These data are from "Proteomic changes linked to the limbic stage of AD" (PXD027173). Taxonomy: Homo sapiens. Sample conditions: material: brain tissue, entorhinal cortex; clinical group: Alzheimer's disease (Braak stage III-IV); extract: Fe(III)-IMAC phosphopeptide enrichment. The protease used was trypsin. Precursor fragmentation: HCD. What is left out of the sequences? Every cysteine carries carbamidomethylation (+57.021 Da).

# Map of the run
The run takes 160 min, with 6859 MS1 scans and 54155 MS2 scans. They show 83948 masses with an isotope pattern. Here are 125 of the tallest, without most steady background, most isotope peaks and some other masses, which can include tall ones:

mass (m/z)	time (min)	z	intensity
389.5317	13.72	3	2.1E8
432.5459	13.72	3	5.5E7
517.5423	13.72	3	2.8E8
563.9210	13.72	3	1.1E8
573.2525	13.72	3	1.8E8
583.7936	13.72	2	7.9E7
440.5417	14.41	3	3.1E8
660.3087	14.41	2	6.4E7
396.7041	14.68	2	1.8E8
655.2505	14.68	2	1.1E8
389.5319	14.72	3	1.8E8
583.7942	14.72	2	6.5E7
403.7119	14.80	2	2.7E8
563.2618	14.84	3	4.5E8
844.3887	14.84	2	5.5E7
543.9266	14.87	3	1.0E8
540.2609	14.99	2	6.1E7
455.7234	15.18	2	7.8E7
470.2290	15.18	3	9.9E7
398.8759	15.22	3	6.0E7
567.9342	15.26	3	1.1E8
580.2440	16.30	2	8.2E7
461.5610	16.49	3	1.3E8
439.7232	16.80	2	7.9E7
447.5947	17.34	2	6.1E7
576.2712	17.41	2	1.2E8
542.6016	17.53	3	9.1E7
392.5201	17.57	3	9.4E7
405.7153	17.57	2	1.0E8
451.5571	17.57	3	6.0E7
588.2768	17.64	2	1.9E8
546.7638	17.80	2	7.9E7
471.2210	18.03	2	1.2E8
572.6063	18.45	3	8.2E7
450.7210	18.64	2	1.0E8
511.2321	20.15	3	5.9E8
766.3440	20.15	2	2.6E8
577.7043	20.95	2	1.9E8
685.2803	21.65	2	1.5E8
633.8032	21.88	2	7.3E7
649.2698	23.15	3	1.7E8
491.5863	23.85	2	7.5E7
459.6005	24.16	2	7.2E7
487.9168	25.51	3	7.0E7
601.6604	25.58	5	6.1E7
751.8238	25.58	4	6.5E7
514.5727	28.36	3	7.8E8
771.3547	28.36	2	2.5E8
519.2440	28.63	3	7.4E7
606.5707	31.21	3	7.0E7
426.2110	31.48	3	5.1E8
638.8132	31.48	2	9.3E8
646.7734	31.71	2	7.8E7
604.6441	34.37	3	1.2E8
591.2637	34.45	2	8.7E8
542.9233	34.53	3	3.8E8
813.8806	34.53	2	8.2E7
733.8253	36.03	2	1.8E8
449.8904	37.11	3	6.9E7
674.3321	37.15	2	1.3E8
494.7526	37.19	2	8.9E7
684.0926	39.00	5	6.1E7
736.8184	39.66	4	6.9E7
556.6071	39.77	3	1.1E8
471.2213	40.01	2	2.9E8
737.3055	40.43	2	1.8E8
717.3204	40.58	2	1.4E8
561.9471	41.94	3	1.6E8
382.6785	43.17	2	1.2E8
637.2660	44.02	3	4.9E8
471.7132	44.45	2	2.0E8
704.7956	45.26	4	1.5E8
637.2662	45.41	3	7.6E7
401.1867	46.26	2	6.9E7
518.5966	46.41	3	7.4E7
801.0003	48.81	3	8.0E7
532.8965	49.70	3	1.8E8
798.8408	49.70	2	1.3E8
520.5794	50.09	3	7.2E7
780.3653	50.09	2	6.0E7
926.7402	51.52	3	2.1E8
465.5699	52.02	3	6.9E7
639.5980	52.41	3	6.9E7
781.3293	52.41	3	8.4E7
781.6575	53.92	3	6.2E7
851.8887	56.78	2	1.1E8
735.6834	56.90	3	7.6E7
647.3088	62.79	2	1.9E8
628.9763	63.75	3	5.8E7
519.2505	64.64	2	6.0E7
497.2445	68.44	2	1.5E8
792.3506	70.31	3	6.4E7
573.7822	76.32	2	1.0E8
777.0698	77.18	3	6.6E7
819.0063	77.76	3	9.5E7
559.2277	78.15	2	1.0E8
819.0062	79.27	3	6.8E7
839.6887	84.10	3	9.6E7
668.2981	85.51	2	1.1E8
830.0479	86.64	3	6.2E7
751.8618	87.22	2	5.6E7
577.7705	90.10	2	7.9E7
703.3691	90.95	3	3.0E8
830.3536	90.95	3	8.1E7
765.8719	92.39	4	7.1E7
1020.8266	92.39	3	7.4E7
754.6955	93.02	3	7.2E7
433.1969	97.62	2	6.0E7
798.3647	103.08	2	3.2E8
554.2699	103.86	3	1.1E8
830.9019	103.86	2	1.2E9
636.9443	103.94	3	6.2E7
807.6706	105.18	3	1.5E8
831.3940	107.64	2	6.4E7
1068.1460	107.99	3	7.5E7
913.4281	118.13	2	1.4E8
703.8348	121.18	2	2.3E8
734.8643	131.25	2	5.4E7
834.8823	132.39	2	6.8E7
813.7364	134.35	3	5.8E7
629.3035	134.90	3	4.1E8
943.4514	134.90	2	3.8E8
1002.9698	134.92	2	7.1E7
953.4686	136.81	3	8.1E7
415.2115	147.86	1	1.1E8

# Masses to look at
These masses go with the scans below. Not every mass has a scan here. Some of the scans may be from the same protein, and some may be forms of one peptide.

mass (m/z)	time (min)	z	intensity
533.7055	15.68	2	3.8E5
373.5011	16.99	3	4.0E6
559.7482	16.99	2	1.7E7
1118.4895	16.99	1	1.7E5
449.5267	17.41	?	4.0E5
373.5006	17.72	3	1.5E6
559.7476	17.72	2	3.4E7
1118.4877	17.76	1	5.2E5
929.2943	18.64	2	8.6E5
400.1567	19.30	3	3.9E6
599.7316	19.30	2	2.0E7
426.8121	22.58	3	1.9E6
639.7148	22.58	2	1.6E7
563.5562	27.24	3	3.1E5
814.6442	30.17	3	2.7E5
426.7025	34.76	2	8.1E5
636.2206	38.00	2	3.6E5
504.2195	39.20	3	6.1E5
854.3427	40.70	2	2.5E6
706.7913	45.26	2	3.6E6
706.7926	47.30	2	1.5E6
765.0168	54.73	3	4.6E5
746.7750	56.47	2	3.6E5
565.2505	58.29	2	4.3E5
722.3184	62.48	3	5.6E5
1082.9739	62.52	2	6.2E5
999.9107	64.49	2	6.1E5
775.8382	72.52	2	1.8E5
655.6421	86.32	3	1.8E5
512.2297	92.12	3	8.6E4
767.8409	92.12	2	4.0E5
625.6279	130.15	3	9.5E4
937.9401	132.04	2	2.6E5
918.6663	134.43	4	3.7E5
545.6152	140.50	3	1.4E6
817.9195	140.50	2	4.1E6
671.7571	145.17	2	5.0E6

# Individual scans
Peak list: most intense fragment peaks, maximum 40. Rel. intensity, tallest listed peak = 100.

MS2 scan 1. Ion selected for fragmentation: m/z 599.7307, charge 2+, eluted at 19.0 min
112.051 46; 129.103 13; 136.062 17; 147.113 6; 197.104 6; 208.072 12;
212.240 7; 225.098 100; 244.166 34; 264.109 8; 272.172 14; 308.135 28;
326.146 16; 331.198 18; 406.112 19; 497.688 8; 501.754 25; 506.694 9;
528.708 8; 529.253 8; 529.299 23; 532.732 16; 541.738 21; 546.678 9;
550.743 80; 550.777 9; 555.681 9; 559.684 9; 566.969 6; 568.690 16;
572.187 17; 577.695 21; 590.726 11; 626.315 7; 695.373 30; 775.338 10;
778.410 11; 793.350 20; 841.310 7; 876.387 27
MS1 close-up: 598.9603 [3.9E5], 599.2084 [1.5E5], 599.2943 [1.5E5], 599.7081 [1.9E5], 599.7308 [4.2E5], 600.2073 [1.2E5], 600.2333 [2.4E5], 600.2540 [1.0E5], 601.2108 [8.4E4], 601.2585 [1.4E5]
Best candidate: SHT[Phospho]PS[Phospho]PTSPK (0.99)
Fragment matches:
- 225.098: b2+
- 550.743: p-H3PO4++
- 244.166: y2+
- 695.373: y7-H3PO4+
- 308.135: b3-H3PO4+
- 876.387: y8-H3PO4+
- 529.299: y5+
- 793.350: y7+
- 406.112: b3+
- 331.198: y3+
- 572.187: b5-H3PO4+
- 129.103: y1-H2O+
- 590.726: p-H2O++
- 775.338: y7-H2O+
- 197.104: a2+
- 147.113: y1+

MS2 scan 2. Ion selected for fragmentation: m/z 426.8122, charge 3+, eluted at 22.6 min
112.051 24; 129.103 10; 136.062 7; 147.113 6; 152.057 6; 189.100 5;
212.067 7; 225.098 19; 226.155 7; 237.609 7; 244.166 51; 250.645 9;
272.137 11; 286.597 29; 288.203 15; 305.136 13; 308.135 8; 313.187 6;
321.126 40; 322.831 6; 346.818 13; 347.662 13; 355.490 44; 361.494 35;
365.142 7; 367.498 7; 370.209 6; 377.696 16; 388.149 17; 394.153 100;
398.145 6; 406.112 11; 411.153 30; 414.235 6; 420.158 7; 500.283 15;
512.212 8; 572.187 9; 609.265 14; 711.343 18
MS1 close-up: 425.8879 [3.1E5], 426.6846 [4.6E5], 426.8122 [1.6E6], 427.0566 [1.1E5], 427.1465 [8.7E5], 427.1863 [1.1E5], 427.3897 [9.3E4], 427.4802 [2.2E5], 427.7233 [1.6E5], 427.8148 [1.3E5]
Compared with scan 1, this peptide measures about 79.97 Da heavier. Recurring here: scan 1's b2+, b3+, y1+ and y2+. Shifted by that mass: scan 1's y5+ to 609.265.
Best candidate: SHT[Phospho]PS[Phospho]PTS[Phospho]PK (0.95)
Fragment matches:
- 394.153: p-H3PO4+++
- 244.166: y2+
- 286.597: b5-H3PO4++
- 225.098: b2+
- 609.265: y5+
- 305.136: y5++
- 406.112: b3+
- 129.103: y1-H2O+
- 572.187: b5-H3PO4+
- 308.135: b3-H3PO4+
- 512.212: y4+
- 226.155: y2-H2O+
- 147.113: y1+
- 313.187: y3-H3PO4+
- 414.235: y4-H3PO4+

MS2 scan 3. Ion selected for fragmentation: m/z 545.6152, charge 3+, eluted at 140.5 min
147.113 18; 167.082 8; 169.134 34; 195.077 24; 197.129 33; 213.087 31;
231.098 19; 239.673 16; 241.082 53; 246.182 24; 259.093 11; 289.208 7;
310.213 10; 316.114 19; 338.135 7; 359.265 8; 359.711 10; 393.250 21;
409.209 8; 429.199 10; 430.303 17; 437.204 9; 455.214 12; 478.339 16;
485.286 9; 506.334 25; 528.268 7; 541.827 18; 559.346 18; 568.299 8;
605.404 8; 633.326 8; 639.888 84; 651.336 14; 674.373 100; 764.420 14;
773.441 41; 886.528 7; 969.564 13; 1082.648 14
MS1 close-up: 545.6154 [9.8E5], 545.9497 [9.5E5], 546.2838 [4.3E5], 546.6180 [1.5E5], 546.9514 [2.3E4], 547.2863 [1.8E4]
Best candidate: EEPVLT[Phospho]LVDEAIVK (0.99)
Fragment matches:
- 674.373: y6+
- 639.888: y12-H3PO4++
- 241.082: b2-H2O+
- 773.441: y7+
- 169.134: internal PV-CO
- 197.129: internal PV
- 246.182: y2+
- 231.098: a2+
- 316.114: internal DEA
- 559.346: y5+
- 147.113: y1+
- 541.827: y10-H3PO4++
- 430.303: y4+
- 1082.648: y10-H3PO4+
- 651.336: b6-H3PO4+
- 764.420: b7-H3PO4+
- 969.564: y9-H3PO4+
- 455.214: b4+
- 259.093: b2+
- 310.213: internal PVL
- 429.199: internal DEAI
- 437.204: b4-H2O+
- 485.286: y9-H3PO4++
- 359.265: y3+
- 568.299: b5+
- 886.528: y8+
- 338.135: b3-H2O+

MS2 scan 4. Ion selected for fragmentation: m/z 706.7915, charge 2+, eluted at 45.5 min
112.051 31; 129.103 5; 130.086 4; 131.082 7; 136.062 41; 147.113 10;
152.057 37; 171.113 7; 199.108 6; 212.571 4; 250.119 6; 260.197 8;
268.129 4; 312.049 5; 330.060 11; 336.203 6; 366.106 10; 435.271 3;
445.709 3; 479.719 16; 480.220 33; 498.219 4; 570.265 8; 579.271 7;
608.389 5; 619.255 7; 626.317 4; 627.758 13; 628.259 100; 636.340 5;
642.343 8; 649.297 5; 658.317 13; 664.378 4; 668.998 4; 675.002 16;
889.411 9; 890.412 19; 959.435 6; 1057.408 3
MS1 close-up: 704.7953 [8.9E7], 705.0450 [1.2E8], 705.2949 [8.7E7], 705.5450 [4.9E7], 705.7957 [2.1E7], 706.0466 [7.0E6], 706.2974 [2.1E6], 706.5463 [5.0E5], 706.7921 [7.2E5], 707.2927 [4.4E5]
Best candidate: SAPTS[Phospho]PCDQEIK (0.85) or another sequence or form (0.15)
Fragment matches:
- 479.719: y8-H3PO4++
- 627.758: y10++
- 147.113: y1+
- 889.411: y7+
- 260.197: y2+
- 619.255: y10-NH3++
- 131.082: a2+
- 129.103: y1-H2O+
- 130.086: y1-NH3+

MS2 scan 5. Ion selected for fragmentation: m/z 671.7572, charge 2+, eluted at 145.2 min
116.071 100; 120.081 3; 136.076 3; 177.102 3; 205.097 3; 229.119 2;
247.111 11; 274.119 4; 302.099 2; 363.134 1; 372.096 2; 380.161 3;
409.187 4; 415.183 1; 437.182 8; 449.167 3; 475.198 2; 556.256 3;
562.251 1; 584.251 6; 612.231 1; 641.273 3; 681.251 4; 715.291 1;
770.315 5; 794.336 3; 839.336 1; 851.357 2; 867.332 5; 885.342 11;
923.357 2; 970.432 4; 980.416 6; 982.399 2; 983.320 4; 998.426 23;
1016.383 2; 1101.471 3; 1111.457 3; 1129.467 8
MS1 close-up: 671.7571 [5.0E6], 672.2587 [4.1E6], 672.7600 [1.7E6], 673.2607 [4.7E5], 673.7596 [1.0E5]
Best candidate: GFS[Phospho]YFGEDLMP (0.99)
Fragment matches:
- 116.071: y1+
- 998.426: b9-H3PO4+
- 885.342: b8-H3PO4+
- 247.111: y2+
- 1129.467: b10-H3PO4+
- 437.182: b4-H3PO4+
- 584.251: b5-H3PO4+
- 770.315: b7-H3PO4+
- 983.320: b8+
- 274.119: b3-H3PO4+
- 449.167: internal FGED
- 120.081: imm F
- 177.102: a2+
- 205.097: b2+
- 641.273: b6-H3PO4+
- 136.076: imm Y
- 302.099: internal GED
- 372.096: b3+
- 229.119: internal DL
- 415.183: internal GEDL

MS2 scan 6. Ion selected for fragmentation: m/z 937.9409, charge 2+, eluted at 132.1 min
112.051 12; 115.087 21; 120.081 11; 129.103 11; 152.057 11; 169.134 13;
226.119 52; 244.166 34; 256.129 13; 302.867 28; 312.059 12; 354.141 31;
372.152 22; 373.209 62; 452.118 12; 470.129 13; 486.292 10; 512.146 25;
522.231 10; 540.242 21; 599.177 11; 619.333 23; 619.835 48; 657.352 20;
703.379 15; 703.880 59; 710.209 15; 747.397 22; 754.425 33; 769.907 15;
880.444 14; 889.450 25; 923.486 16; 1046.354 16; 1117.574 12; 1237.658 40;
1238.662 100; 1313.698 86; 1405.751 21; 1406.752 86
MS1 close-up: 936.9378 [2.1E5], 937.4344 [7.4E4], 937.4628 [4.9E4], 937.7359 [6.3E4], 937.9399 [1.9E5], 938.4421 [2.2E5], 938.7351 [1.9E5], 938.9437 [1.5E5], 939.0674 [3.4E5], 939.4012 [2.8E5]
Best candidate: S[Phospho]GSASPAPGDTLPWNLPK (0.45) or SGS[Phospho]ASPAPGDTLPWNLPK (0.35) or SGSAS[Phospho]PAPGDTLPWNLPK (0.10)
The doubt is over which residue is modified.
Fragment matches, assuming the first:
- 226.119: internal APG
- 1237.658: y11+
- 244.166: y2+
- 754.425: y6+
- 619.333: y11++
- 372.152: b5-H3PO4+
- 540.242: b7-H3PO4+
- 1405.751: y13+
- 703.379: y13++
- 470.129: b5+
- 256.129: internal ASP
- 452.118: b5-H2O+
- 312.059: b3+
- 129.103: y1-H2O+

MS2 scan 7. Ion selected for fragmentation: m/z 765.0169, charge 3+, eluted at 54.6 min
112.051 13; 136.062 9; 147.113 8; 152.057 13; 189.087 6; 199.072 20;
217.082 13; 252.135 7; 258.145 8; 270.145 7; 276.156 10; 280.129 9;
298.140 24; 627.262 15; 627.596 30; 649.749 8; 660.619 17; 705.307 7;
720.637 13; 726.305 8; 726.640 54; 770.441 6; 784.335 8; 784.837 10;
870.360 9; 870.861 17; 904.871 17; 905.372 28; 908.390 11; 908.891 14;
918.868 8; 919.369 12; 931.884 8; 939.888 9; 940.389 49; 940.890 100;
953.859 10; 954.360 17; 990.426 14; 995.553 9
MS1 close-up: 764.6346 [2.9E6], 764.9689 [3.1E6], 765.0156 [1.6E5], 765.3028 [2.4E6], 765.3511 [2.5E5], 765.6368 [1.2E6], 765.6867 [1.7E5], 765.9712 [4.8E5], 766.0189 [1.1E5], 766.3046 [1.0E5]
Best candidate: KLIAGAESPQPASGSS[Phospho]PSEEDR (0.35) or KLIAGAESPQPASGS[Phospho]SPSEEDR (0.10) or KLIAGAESPQPASGSSPS[Phospho]EEDR (0.10) or another sequence or form (0.45)
The doubt is over which residue is modified.
Fragment matches, assuming the first:
- 995.553: b10+
- 649.749: y12++
- 770.441: b8+

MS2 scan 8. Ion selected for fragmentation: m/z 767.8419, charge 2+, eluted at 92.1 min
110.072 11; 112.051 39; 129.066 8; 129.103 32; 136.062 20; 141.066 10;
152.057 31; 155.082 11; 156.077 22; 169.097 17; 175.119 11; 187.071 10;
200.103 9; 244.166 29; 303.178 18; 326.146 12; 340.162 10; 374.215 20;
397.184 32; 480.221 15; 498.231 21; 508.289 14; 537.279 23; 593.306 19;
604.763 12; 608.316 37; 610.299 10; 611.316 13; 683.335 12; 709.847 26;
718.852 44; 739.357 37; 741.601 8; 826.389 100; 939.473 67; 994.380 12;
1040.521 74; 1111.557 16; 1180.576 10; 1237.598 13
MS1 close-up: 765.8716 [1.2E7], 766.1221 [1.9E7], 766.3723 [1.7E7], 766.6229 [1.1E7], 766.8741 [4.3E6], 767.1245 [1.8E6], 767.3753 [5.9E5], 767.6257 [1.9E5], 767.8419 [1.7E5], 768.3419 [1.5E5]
Best candidate: AGAGS[Phospho]ATLSMAYAGAR (0.99)
Fragment matches:
- 826.389: y8+
- 1040.521: y10+
- 939.473: y9+
- 718.852: p-H3PO4++
- 608.316: y6+
- 739.357: y7+
- 397.184: b6-H3PO4+
- 537.279: y5+
- 498.231: b7-H3PO4+
- 374.215: y4+
- 303.178: y3+
- 1111.557: y11+
- 611.316: b8-H3PO4+
- 1237.598: y13-H3PO4+
- 326.146: b5-H3PO4+
- 683.335: y15-H3PO4++
- 175.119: y1+
- 1180.576: y12-H3PO4+
- 200.103: b3+
- 129.066: b2+

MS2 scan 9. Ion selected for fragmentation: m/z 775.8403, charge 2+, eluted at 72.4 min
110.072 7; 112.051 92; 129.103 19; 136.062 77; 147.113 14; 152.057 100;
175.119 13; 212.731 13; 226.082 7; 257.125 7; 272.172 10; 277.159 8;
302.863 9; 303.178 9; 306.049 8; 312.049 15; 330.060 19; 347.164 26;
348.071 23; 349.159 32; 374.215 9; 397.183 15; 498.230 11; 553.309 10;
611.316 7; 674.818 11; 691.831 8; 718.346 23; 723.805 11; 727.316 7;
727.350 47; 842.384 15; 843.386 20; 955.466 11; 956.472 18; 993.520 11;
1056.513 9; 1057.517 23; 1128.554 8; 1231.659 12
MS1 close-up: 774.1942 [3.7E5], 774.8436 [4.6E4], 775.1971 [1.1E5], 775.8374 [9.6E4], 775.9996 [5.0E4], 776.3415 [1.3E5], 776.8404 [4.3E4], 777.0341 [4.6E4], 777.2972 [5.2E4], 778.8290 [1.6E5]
Compared with scan 8, the neutral mass is about 16.00 Da heavier. The peaks in common include scan 8's y1+, y3+ and y4+. Shifted by that mass: scan 8's y8+ to 842.384, y9+ to 955.466, y10+ to 1056.513.
Best candidate: AGAGS[Phospho]ATLSM[Oxidation]AYAGAR (0.90)
Fragment matches:
- 397.183: b6-H3PO4+
- 842.384: y8+
- 175.119: y1+
- 955.466: y9+
- 498.230: b7-H3PO4+
- 303.178: y3+
- 1056.513: y10+
- 374.215: y4+
- 611.316: b8-H3PO4+
- 257.125: b4+

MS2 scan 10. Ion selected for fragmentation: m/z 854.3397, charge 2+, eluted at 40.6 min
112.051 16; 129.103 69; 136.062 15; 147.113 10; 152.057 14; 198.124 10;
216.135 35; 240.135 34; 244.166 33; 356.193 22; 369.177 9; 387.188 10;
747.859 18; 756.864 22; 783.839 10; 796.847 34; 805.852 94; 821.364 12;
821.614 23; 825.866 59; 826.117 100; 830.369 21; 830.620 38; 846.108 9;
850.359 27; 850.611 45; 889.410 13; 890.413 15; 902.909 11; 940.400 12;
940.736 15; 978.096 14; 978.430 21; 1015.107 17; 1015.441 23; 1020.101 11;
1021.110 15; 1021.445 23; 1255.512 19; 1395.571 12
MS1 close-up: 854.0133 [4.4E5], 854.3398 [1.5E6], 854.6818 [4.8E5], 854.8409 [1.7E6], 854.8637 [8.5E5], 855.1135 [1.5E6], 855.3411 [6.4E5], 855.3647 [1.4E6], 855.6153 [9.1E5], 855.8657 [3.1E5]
Best candidate: SKS[Phospho]APTS[Phospho]PCDQEIK (0.60) or SKS[Phospho]APT[Phospho]SPCDQEIK (0.15) or S[Phospho]KSAPTS[Phospho]PCDQEIK (0.10) or another sequence or form (0.15)
The doubt is over which residue is modified.
Fragment matches, assuming the first:
- 129.103: y1-H2O+
- 216.135: b2+
- 356.193: b4-H3PO4+
- 889.410: y7+
- 147.113: y1+
- 198.124: b2-H2O+

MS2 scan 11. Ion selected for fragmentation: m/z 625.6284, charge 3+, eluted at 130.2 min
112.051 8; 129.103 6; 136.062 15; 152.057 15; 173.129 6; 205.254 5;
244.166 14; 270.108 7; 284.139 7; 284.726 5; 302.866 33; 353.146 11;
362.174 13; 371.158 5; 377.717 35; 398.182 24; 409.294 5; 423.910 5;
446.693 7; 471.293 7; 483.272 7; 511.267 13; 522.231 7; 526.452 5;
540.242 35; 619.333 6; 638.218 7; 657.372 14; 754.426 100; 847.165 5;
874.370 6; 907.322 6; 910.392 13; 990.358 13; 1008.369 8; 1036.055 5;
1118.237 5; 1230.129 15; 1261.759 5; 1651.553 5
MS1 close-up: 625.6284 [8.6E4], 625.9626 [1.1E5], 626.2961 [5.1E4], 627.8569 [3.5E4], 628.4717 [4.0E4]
Best candidate: SGSAS[Phospho]PAPGDTLPWNLPK (0.60) or S[Phospho]GSASPAPGDTLPWNLPK (0.20) or SGS[Phospho]ASPAPGDTLPWNLPK (0.10)
The doubt is over which residue is modified.
Fragment matches, assuming the first:
- 754.426: y6+
- 377.717: y6++
- 540.242: b7-H3PO4+
- 398.182: internal PWN
- 657.372: y5+
- 244.166: y2+
- 910.392: b11-H3PO4+
- 990.358: b11-H2O+
- 511.267: internal LPWN
- 1008.369: b11+
- 270.108: internal PGD
- 638.218: b7+
- 284.139: internal PW
- 471.293: y4+
- 907.322: b10+
- 129.103: y1-H2O+
- 619.333: y11++
- 371.158: internal PGDT

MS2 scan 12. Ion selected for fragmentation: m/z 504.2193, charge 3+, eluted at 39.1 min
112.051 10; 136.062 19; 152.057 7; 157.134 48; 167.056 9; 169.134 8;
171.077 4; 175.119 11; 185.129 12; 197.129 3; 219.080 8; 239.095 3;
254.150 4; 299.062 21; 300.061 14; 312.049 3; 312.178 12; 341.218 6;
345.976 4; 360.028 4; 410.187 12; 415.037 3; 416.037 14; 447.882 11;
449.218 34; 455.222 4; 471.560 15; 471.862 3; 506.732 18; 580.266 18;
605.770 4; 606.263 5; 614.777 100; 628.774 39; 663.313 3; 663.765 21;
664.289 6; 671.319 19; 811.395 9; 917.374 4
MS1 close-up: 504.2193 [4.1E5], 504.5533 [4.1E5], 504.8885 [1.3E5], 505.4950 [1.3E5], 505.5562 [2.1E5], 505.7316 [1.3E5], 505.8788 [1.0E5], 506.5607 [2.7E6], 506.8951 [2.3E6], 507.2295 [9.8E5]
Best candidate: ALS[Phospho]FDNRGEEHR (0.99)
Fragment matches:
- 614.777: y10-H3PO4++
- 157.134: a2+
- 449.218: y7++
- 663.765: y10++
- 671.319: y11-H3PO4++
- 506.732: y8++
- 580.266: y9++
- 471.560: p-H3PO4+++
- 185.129: b2+
- 312.178: y2+
- 175.119: y1+
- 254.150: b3-H3PO4+

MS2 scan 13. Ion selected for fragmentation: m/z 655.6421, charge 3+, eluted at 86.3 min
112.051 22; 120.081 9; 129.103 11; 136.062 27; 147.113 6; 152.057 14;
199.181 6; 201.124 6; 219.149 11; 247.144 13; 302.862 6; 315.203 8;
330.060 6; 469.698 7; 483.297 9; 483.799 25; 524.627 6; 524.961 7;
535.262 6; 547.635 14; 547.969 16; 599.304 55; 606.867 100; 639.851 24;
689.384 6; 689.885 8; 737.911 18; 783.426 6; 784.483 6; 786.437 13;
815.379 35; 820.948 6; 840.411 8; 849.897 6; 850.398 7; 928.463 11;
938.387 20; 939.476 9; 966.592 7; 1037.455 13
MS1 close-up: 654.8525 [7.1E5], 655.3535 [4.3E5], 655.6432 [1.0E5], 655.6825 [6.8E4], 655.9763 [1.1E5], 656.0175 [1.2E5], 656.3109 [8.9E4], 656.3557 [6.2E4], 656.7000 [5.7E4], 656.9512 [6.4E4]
Best candidate: SS[Phospho]PKSEIEVISEPPEEK (0.45) or S[Phospho]SPKSEIEVISEPPEEK (0.25) or SSPKS[Phospho]EIEVISEPPEEK (0.15)
The doubt is over which residue is modified.
Fragment matches, assuming the first:
- 599.304: y5+
- 815.379: y7+
- 938.387: b8+
- 1037.455: b9+
- 129.103: y1-H2O+
- 928.463: y8+
- 939.476: b9-H3PO4+
- 840.411: b8-H3PO4+
- 469.698: b8++
- 147.113: y1+

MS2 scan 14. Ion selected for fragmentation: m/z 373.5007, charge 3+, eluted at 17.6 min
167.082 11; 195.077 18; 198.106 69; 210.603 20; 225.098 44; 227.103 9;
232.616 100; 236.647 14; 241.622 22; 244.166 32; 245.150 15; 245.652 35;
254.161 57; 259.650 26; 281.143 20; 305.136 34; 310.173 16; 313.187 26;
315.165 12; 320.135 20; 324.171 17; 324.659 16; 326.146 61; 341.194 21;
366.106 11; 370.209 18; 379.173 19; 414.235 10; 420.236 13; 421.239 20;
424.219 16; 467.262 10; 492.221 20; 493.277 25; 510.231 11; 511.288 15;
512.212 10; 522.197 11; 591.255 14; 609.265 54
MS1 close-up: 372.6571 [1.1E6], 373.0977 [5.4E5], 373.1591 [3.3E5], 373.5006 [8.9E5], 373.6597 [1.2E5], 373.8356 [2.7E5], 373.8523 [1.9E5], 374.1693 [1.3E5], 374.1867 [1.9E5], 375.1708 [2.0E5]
Relative to scan 1, this peptide measures about 79.97 Da lighter. The peaks in common include that scan's b2+ and y2+. Moved by the same mass: that scan's b3+ to 326.146.
Best candidate: SHTPSPTS[Phospho]PK (0.98)
Fragment matches:
- 326.146: b3+
- 609.265: y5+
- 225.098: b2+
- 305.136: y5++
- 244.166: y2+
- 313.187: y3-H3PO4+
- 492.221: b5-H2O+
- 511.288: y5-H3PO4+
- 591.255: y5-H2O+
- 510.231: b5+
- 366.106: internal PTS[Phospho]
- 512.212: y4+
- 414.235: y4-H3PO4+

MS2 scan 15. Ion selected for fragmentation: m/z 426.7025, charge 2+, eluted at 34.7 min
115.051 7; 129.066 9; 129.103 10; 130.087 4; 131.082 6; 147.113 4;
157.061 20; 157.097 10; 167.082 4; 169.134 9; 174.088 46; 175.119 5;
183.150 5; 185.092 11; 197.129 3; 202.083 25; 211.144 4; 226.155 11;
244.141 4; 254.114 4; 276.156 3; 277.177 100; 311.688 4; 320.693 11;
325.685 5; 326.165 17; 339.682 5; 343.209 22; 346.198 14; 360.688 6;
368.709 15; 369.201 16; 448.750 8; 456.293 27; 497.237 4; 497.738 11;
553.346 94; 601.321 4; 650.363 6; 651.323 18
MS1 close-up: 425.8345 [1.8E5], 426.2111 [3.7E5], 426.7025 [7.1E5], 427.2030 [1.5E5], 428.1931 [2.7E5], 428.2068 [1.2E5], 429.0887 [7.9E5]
Best candidate: NSPLVS[Phospho]R (0.99)
Fragment matches:
- 277.177: y5-H3PO4++
- 553.346: y5-H3PO4+
- 174.088: a2+
- 456.293: y4-H3PO4+
- 202.083: b2+
- 343.209: y3-H3PO4+
- 651.323: y5+
- 326.165: y5++
- 185.092: internal SP
- 320.693: y6-H3PO4++
- 157.097: internal SP-CO
- 183.150: internal PL-CO
- 175.119: y1+
- 244.141: y2-H3PO4+
- 167.082: internal SP-H2O
- 211.144: internal PL

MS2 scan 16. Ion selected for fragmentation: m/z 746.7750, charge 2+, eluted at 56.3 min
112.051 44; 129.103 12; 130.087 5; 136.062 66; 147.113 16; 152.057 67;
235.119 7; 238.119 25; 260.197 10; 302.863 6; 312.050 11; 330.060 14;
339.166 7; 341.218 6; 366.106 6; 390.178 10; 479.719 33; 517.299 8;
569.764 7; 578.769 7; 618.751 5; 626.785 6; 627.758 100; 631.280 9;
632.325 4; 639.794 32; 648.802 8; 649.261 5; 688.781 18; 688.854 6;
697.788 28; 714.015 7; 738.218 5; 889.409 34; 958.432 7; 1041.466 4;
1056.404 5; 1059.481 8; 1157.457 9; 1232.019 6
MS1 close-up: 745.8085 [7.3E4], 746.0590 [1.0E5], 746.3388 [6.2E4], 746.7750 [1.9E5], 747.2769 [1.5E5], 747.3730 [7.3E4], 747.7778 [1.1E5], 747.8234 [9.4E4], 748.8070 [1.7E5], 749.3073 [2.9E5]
Against scan 4, the neutral mass is about 79.97 Da heavier. The peaks in common include that scan's y1+, y2+, y7+ and y10++.
Best candidate: S[Phospho]APTS[Phospho]PCDQEIK (0.99)
Fragment matches:
- 627.758: y10++
- 889.409: y7+
- 479.719: y8-H3PO4++
- 697.788: p-H3PO4++
- 238.119: b3-H3PO4+
- 147.113: y1+
- 129.103: y1-H2O+
- 260.197: y2+
- 1157.457: y9+
- 1059.481: y9-H3PO4+
- 517.299: y4+
- 339.166: b4-H3PO4+
- 958.432: y8-H3PO4+
- 578.769: y10-H3PO4++
- 366.106: internal PTS[Phospho]
- 130.087: y1-NH3+
- 1056.404: y8+
- 618.751: y10-H2O++
- 738.218: internal PTS[Phospho]PCD
- 632.325: y5+

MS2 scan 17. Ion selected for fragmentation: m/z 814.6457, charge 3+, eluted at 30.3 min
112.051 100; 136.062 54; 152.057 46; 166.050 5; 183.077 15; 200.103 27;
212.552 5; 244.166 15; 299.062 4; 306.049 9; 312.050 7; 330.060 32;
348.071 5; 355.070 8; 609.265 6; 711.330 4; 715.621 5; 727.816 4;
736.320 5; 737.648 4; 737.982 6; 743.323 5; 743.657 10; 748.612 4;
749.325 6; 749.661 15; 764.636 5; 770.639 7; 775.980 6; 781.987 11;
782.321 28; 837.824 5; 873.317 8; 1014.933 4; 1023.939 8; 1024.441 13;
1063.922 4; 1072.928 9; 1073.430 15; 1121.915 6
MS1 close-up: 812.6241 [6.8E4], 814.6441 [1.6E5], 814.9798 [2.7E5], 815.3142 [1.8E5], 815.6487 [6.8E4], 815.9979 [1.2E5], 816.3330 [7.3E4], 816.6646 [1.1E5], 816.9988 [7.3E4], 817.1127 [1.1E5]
Best candidate: AQGGQTQS[Phospho]PTKSHT[Phospho]PS[Phospho]PTS[Phospho]PK (0.20) or AQGGQTQS[Phospho]PTKS[Phospho]HTPS[Phospho]PTS[Phospho]PK (0.10) or AQGGQTQSPTKS[Phospho]HT[Phospho]PS[Phospho]PTS[Phospho]PK (0.10) or another sequence or form (0.60)
The doubt is over which residue is modified.
Fragment matches, assuming the first:
- 782.321: p-H3PO4+++ isotope
- 200.103: b2+
- 1073.430: y19-H3PO4++ isotope
- 183.077: b2-NH3+
- 244.166: y2+
- 781.987: p-H3PO4+++
- 1072.928: y19-H3PO4++
- 873.317: y7+
- 1121.915: y19++
- 609.265: y5+
- 736.320: b14-H3PO4++

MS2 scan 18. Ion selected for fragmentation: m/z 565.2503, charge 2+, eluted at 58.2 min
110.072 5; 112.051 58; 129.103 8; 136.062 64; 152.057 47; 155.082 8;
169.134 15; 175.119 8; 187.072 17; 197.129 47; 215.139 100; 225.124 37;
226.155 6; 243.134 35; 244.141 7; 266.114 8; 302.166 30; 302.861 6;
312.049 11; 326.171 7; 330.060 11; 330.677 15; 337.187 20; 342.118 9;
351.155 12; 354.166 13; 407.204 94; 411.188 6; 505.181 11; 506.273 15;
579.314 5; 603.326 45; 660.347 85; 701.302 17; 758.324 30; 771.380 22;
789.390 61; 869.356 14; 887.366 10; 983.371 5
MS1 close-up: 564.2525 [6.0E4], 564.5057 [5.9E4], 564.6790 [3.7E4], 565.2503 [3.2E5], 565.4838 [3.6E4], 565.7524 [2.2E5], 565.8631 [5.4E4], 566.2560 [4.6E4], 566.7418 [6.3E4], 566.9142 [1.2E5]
Best candidate: ELEGPVYS[Phospho]R (0.99)
Fragment matches:
- 215.139: a2+
- 407.204: y3-H3PO4+
- 660.347: y6-H3PO4+
- 789.390: y7-H3PO4+
- 197.129: internal PV
- 603.326: y5-H3PO4+
- 225.124: b2-H2O+
- 243.134: b2+
- 758.324: y6+
- 302.166: y5-H3PO4++
- 701.302: y5+
- 187.072: internal EG
- 506.273: y4-H3PO4+
- 169.134: internal PV-CO
- 330.677: y6-H3PO4++
- 869.356: y7-H2O+
- 354.166: b3-H2O+
- 351.155: y5++
- 505.181: y3+
- 887.366: y7+
- 342.118: y2+
- 155.082: internal GP
- 175.119: y1+
- 244.141: y2-H3PO4+
- 411.188: b4-H2O+

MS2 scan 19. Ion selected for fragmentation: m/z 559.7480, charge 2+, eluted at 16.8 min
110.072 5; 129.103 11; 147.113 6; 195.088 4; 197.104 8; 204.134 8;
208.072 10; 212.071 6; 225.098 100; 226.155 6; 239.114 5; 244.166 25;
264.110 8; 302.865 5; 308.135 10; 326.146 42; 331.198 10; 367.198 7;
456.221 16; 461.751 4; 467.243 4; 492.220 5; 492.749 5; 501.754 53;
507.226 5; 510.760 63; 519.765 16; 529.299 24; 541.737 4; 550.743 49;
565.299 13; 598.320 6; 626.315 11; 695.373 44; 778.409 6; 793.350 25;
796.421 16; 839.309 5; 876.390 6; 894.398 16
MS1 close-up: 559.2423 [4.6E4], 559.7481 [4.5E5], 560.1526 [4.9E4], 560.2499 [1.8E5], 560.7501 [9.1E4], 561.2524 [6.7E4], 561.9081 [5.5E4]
The same neutral mass as scan 14, at another charge. A modification may sit on another residue here, which would move the fragments between the two sites. Shared peaks include that scan's b2+, b3+ and y2+.
Best candidate: SHTPS[Phospho]PTSPK (0.99)
Fragment matches:
- 225.098: b2+
- 510.760: p-H3PO4++
- 550.743: p-H2O++
- 695.373: y7-H3PO4+
- 326.146: b3+
- 793.350: y7+
- 244.166: y2+
- 529.299: y5+
- 894.398: y8+
- 796.421: y8-H3PO4+
- 129.103: y1-H2O+
- 308.135: b3-H2O+
- 331.198: y3+
- 197.104: a2+
- 876.390: y8-H2O+
- 147.113: y1+
- 226.155: y2-H2O+
- 598.320: y6-H3PO4+
- 492.220: b5-H3PO4+
- 507.226: y9-H2O++
- 110.072: imm H
- 239.114: internal HT
- 467.243: y9-H3PO4++

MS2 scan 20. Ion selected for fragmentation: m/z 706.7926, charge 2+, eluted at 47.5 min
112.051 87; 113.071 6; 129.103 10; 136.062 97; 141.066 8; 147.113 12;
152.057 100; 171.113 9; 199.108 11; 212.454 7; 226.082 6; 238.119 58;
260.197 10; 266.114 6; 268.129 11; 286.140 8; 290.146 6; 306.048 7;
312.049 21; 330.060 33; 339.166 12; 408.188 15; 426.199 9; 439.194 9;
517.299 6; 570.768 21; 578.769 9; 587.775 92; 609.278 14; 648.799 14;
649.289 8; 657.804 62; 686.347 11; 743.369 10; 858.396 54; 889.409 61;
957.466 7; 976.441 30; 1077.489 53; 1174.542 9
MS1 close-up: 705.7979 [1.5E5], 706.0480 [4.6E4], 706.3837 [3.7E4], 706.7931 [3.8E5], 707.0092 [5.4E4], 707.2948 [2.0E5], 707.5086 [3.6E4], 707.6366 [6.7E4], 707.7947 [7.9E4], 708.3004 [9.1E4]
Same precursor as scan 4, but 2 min later. A modification may sit on another residue here, which would move the fragments between the two sites. The peaks in common include scan 4's y1+, y2+ and y7+.
Best candidate: S[Phospho]APTSPCDQEIK (0.99)
Fragment matches:
- 587.775: y10++
- 657.804: p-H3PO4++
- 889.409: y7+
- 238.119: b3-H3PO4+
- 1077.489: y9+
- 976.441: y8+
- 339.166: b4-H3PO4+
- 147.113: y1+
- 199.108: internal PT
- 268.129: internal PTS-H2O
- 260.197: y2+
- 129.103: y1-H2O+
- 1174.542: y10+
- 578.769: y10-H2O++
- 426.199: b5-H3PO4+
- 171.113: internal PT-CO
- 286.140: internal PTS
- 141.066: b2-H3PO4+
- 517.299: y4+

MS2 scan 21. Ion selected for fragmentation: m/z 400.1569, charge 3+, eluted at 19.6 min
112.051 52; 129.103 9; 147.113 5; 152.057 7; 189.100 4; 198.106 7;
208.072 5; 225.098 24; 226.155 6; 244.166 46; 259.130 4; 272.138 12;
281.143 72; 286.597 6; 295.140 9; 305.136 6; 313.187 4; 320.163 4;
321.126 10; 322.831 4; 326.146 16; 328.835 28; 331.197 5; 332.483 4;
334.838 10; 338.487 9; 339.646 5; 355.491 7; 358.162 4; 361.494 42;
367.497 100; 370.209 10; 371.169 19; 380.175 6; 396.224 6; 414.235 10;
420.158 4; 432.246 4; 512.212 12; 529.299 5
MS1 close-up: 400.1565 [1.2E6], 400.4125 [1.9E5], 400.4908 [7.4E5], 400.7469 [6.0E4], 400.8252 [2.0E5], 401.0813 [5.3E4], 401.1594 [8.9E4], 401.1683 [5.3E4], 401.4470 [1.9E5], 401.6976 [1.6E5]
The same neutral mass as scan 1, at another charge. A modification may sit on another residue here, which would move the fragments between the two sites. Recurring here: scan 1's b2+, y1+, y2+ and y3+.
Best candidate: SHTPS[Phospho]PT[Phospho]SPK (0.60) or SHTPS[Phospho]PTS[Phospho]PK (0.20) or SHT[Phospho]PS[Phospho]PTSPK (0.15)
The doubt is over which residue is modified.
Fragment matches, assuming the first:
- 367.497: p-H3PO4+++
- 244.166: y2+
- 225.098: b2+
- 326.146: b3+
- 512.212: y4+
- 414.235: y4-H3PO4+
- 295.140: b6-H3PO4++
- 129.103: y1-H2O+
- 286.597: b5-H2O++
- 305.136: y5++
- 226.155: y2-H2O+
- 147.113: y1+
- 331.197: y3+
- 339.646: y6-H3PO4++
- 313.187: y3-H2O+

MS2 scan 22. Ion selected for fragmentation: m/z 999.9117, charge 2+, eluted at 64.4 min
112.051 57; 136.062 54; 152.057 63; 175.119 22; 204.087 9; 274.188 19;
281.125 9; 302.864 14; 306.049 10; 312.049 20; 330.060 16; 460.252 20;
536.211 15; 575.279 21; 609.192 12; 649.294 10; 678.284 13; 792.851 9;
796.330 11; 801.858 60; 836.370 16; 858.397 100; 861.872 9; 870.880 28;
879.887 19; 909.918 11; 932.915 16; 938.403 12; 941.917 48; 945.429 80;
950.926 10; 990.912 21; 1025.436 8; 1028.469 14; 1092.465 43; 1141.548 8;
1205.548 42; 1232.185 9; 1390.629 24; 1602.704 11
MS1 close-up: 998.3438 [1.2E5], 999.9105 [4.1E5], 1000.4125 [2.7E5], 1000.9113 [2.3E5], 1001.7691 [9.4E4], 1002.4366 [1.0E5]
Best candidate: AAS[Phospho]SPDGQLM[Oxidation]SPGEN[Deamidated]GEVR (0.35) or another sequence or form (0.65)
Fragment matches:
- 858.397: y8+
- 945.429: y9+
- 801.858: y15++
- 1092.465: y10+
- 1205.548: y11+
- 1390.629: y13+
- 175.119: y1+
- 990.912: p-H2O++
- 575.279: y5+
- 460.252: y4+
- 274.188: y2+
- 879.887: y17-H3PO4++
- 836.370: y16-H2O++
- 1028.469: y10-CH4SO+
- 609.192: b6+
- 1602.704: y15+
- 950.926: p-H3PO4++
- 792.851: y15-H2O++
- 1141.548: y11-CH4SO+

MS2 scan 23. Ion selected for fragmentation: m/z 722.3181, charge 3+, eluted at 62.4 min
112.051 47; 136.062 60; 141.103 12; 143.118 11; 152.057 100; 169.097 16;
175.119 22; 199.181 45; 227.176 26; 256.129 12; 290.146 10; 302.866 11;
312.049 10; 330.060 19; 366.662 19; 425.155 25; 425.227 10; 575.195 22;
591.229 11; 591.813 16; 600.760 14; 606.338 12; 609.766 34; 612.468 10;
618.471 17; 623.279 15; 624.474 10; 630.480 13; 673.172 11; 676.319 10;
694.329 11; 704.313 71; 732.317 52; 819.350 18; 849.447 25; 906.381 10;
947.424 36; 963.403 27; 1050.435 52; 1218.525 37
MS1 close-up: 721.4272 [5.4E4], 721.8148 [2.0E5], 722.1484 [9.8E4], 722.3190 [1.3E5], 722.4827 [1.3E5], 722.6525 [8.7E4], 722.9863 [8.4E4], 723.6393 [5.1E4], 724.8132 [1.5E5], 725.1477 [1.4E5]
Best candidate: LIAGAES[Phospho]PQPASGSSPSEEDR (0.90)
Fragment matches:
- 732.317: y6+
- 1050.435: y10+
- 199.181: a2+
- 1218.525: y12+
- 947.424: b9+
- 609.766: y12++
- 963.403: y9+
- 227.176: b2+
- 849.447: b9-H3PO4+
- 175.119: y1+
- 366.662: y6++
- 169.097: internal PA
- 600.760: y12-H2O++
- 141.103: internal PA-CO
- 256.129: internal PAS
- 906.381: y8+
- 290.146: y2+

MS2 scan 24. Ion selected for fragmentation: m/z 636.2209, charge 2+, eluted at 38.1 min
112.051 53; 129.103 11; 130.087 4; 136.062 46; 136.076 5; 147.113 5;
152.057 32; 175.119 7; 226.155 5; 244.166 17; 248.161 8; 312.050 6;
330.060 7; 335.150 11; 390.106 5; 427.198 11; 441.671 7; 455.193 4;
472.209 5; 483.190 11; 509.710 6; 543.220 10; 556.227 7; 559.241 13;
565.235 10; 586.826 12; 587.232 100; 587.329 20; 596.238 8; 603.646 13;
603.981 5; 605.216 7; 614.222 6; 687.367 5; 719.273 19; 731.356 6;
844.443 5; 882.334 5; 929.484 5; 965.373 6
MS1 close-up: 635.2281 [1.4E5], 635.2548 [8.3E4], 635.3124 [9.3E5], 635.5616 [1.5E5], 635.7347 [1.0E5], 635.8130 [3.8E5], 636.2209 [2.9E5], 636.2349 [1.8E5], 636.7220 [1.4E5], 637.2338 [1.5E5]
Best candidate: [Gln->pyro-Glu]-QPT[Phospho]YCSHCR (0.99)
Fragment matches:
- 587.232: p-H3PO4++
- 719.273: y5+
- 559.241: y4+
- 483.190: y7-H3PO4++
- 335.150: y2+
- 441.671: y6++
- 175.119: y1+
- 965.373: y7-H3PO4+
- 136.076: imm Y
- 472.209: y3+
- 882.334: y6+
- 390.106: b3+
- 455.193: b4-H3PO4+

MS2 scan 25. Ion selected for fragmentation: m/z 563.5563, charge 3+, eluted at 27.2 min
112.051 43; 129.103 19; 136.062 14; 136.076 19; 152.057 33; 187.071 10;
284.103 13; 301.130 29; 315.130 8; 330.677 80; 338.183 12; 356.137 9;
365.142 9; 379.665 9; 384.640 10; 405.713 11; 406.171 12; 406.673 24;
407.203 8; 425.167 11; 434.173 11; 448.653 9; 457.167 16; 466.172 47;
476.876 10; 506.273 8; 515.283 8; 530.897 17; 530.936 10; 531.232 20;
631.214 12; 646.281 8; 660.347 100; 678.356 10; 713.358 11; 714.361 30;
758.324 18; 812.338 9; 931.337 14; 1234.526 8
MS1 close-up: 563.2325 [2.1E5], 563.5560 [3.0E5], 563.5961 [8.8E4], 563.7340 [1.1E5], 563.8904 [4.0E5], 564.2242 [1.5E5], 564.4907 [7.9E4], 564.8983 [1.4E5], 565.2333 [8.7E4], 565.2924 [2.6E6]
Best candidate: YHGHSM[Oxidation]SDPGVS[Phospho]YR (0.90)
Fragment matches:
- 660.347: y6-H3PO4+
- 330.677: y6-H3PO4++
- 466.172: b8++
- 301.130: b2+
- 531.232: p-H3PO4+++ isotope
- 136.076: imm Y
- 758.324: y6+
- 530.897: p-H3PO4+++
- 457.167: b8-H2O++
- 931.337: b8+
- 338.183: y2+
- 379.665: y6++
- 365.142: b6++
- 356.137: b6-H2O++
- 506.273: y4-H3PO4+
- 407.203: y3-H3PO4+

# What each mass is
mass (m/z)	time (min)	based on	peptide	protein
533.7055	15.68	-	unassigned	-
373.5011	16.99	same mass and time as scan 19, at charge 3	SHTPS[Phospho]PTSPK	CAP2
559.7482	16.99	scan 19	SHTPS[Phospho]PTSPK	CAP2
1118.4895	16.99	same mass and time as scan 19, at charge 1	SHTPS[Phospho]PTSPK	CAP2
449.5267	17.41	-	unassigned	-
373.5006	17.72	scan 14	SHTPSPTS[Phospho]PK	CAP2
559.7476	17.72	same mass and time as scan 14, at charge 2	SHTPSPTS[Phospho]PK	CAP2
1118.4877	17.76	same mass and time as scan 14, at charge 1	SHTPSPTS[Phospho]PK	CAP2
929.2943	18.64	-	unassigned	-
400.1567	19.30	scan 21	SHTPS[Phospho]PT[Phospho]SPK (site uncertain)	CAP2
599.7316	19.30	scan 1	SHT[Phospho]PS[Phospho]PTSPK	CAP2
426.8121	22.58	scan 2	SHT[Phospho]PS[Phospho]PTS[Phospho]PK	CAP2
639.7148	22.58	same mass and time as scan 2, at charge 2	SHT[Phospho]PS[Phospho]PTS[Phospho]PK	CAP2
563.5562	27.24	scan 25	YHGHSM[Oxidation]SDPGVS[Phospho]YR	PDHA1 (or a close relative)
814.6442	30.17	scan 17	AQGGQTQS[Phospho]PTKSHT[Phospho]PS[Phospho]PTS[Phospho]PK (only a guess)	CAP2, if the peptide is right
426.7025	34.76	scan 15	NSPLVS[Phospho]R	MDH2
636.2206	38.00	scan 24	[Gln->pyro-Glu]-QPT[Phospho]YCSHCR	PRKCE (or a close relative)
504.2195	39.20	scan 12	ALS[Phospho]FDNRGEEHR	PRKCE
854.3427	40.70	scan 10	SKS[Phospho]APTS[Phospho]PCDQEIK (site uncertain)	PRKCE
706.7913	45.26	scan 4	SAPTS[Phospho]PCDQEIK	PRKCE
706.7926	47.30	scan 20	S[Phospho]APTSPCDQEIK	PRKCE
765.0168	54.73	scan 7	KLIAGAESPQPASGSS[Phospho]PSEEDR (only a guess)	PRKCE, if the peptide is right
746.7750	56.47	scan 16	S[Phospho]APTS[Phospho]PCDQEIK	PRKCE
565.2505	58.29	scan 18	ELEGPVYS[Phospho]R	SRGAP2
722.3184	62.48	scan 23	LIAGAES[Phospho]PQPASGSSPSEEDR	PRKCE
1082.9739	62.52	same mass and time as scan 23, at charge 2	LIAGAES[Phospho]PQPASGSSPSEEDR	PRKCE
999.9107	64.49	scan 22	AAS[Phospho]SPDGQLM[Oxidation]SPGEN[Deamidated]GEVR (only a guess)	PRKCE, if the peptide is right
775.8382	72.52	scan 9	AGAGS[Phospho]ATLSM[Oxidation]AYAGAR	MDH2
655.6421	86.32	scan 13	SS[Phospho]PKSEIEVISEPPEEK (site uncertain)	SRGAP2
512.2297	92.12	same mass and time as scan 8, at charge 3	AGAGS[Phospho]ATLSMAYAGAR	MDH2
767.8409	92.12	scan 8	AGAGS[Phospho]ATLSMAYAGAR	MDH2
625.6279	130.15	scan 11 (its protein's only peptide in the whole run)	SGSAS[Phospho]PAPGDTLPWNLPK (site uncertain)	DST (rests on one peptide)
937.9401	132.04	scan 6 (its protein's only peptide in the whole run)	S[Phospho]GSASPAPGDTLPWNLPK (site uncertain)	DST (rests on one peptide)
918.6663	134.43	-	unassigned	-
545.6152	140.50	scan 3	EEPVLT[Phospho]LVDEAIVK	PRKCE
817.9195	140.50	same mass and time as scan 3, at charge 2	EEPVLT[Phospho]LVDEAIVK	PRKCE
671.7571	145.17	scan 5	GFS[Phospho]YFGEDLMP	PRKCE

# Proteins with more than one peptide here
- Scans 3, 4, 5, 10, 12, 16, 20, 23 and 24: 7 peptides of Protein kinase C epsilon type (PRKCE, Q02156). These scans cover residues 179-187, 323-357, 366-377, 705-718 and 727-737 of its 737 residues. 1 of the peptides could also come from a close relative. Scans 7 and 22 may belong here too.
- Scans 8, 9 and 15: 2 peptides of Malate dehydrogenase, mitochondrial (MDH2, P40926). These scans cover residues 46-52 and 242-257 of its 338 residues.
- Scans 13 and 18: 2 peptides of SLIT-ROBO Rho GTPase-activating protein 2 (SRGAP2, O75044). These scans cover residues 684-692 and 795-811 of its 1071 residues.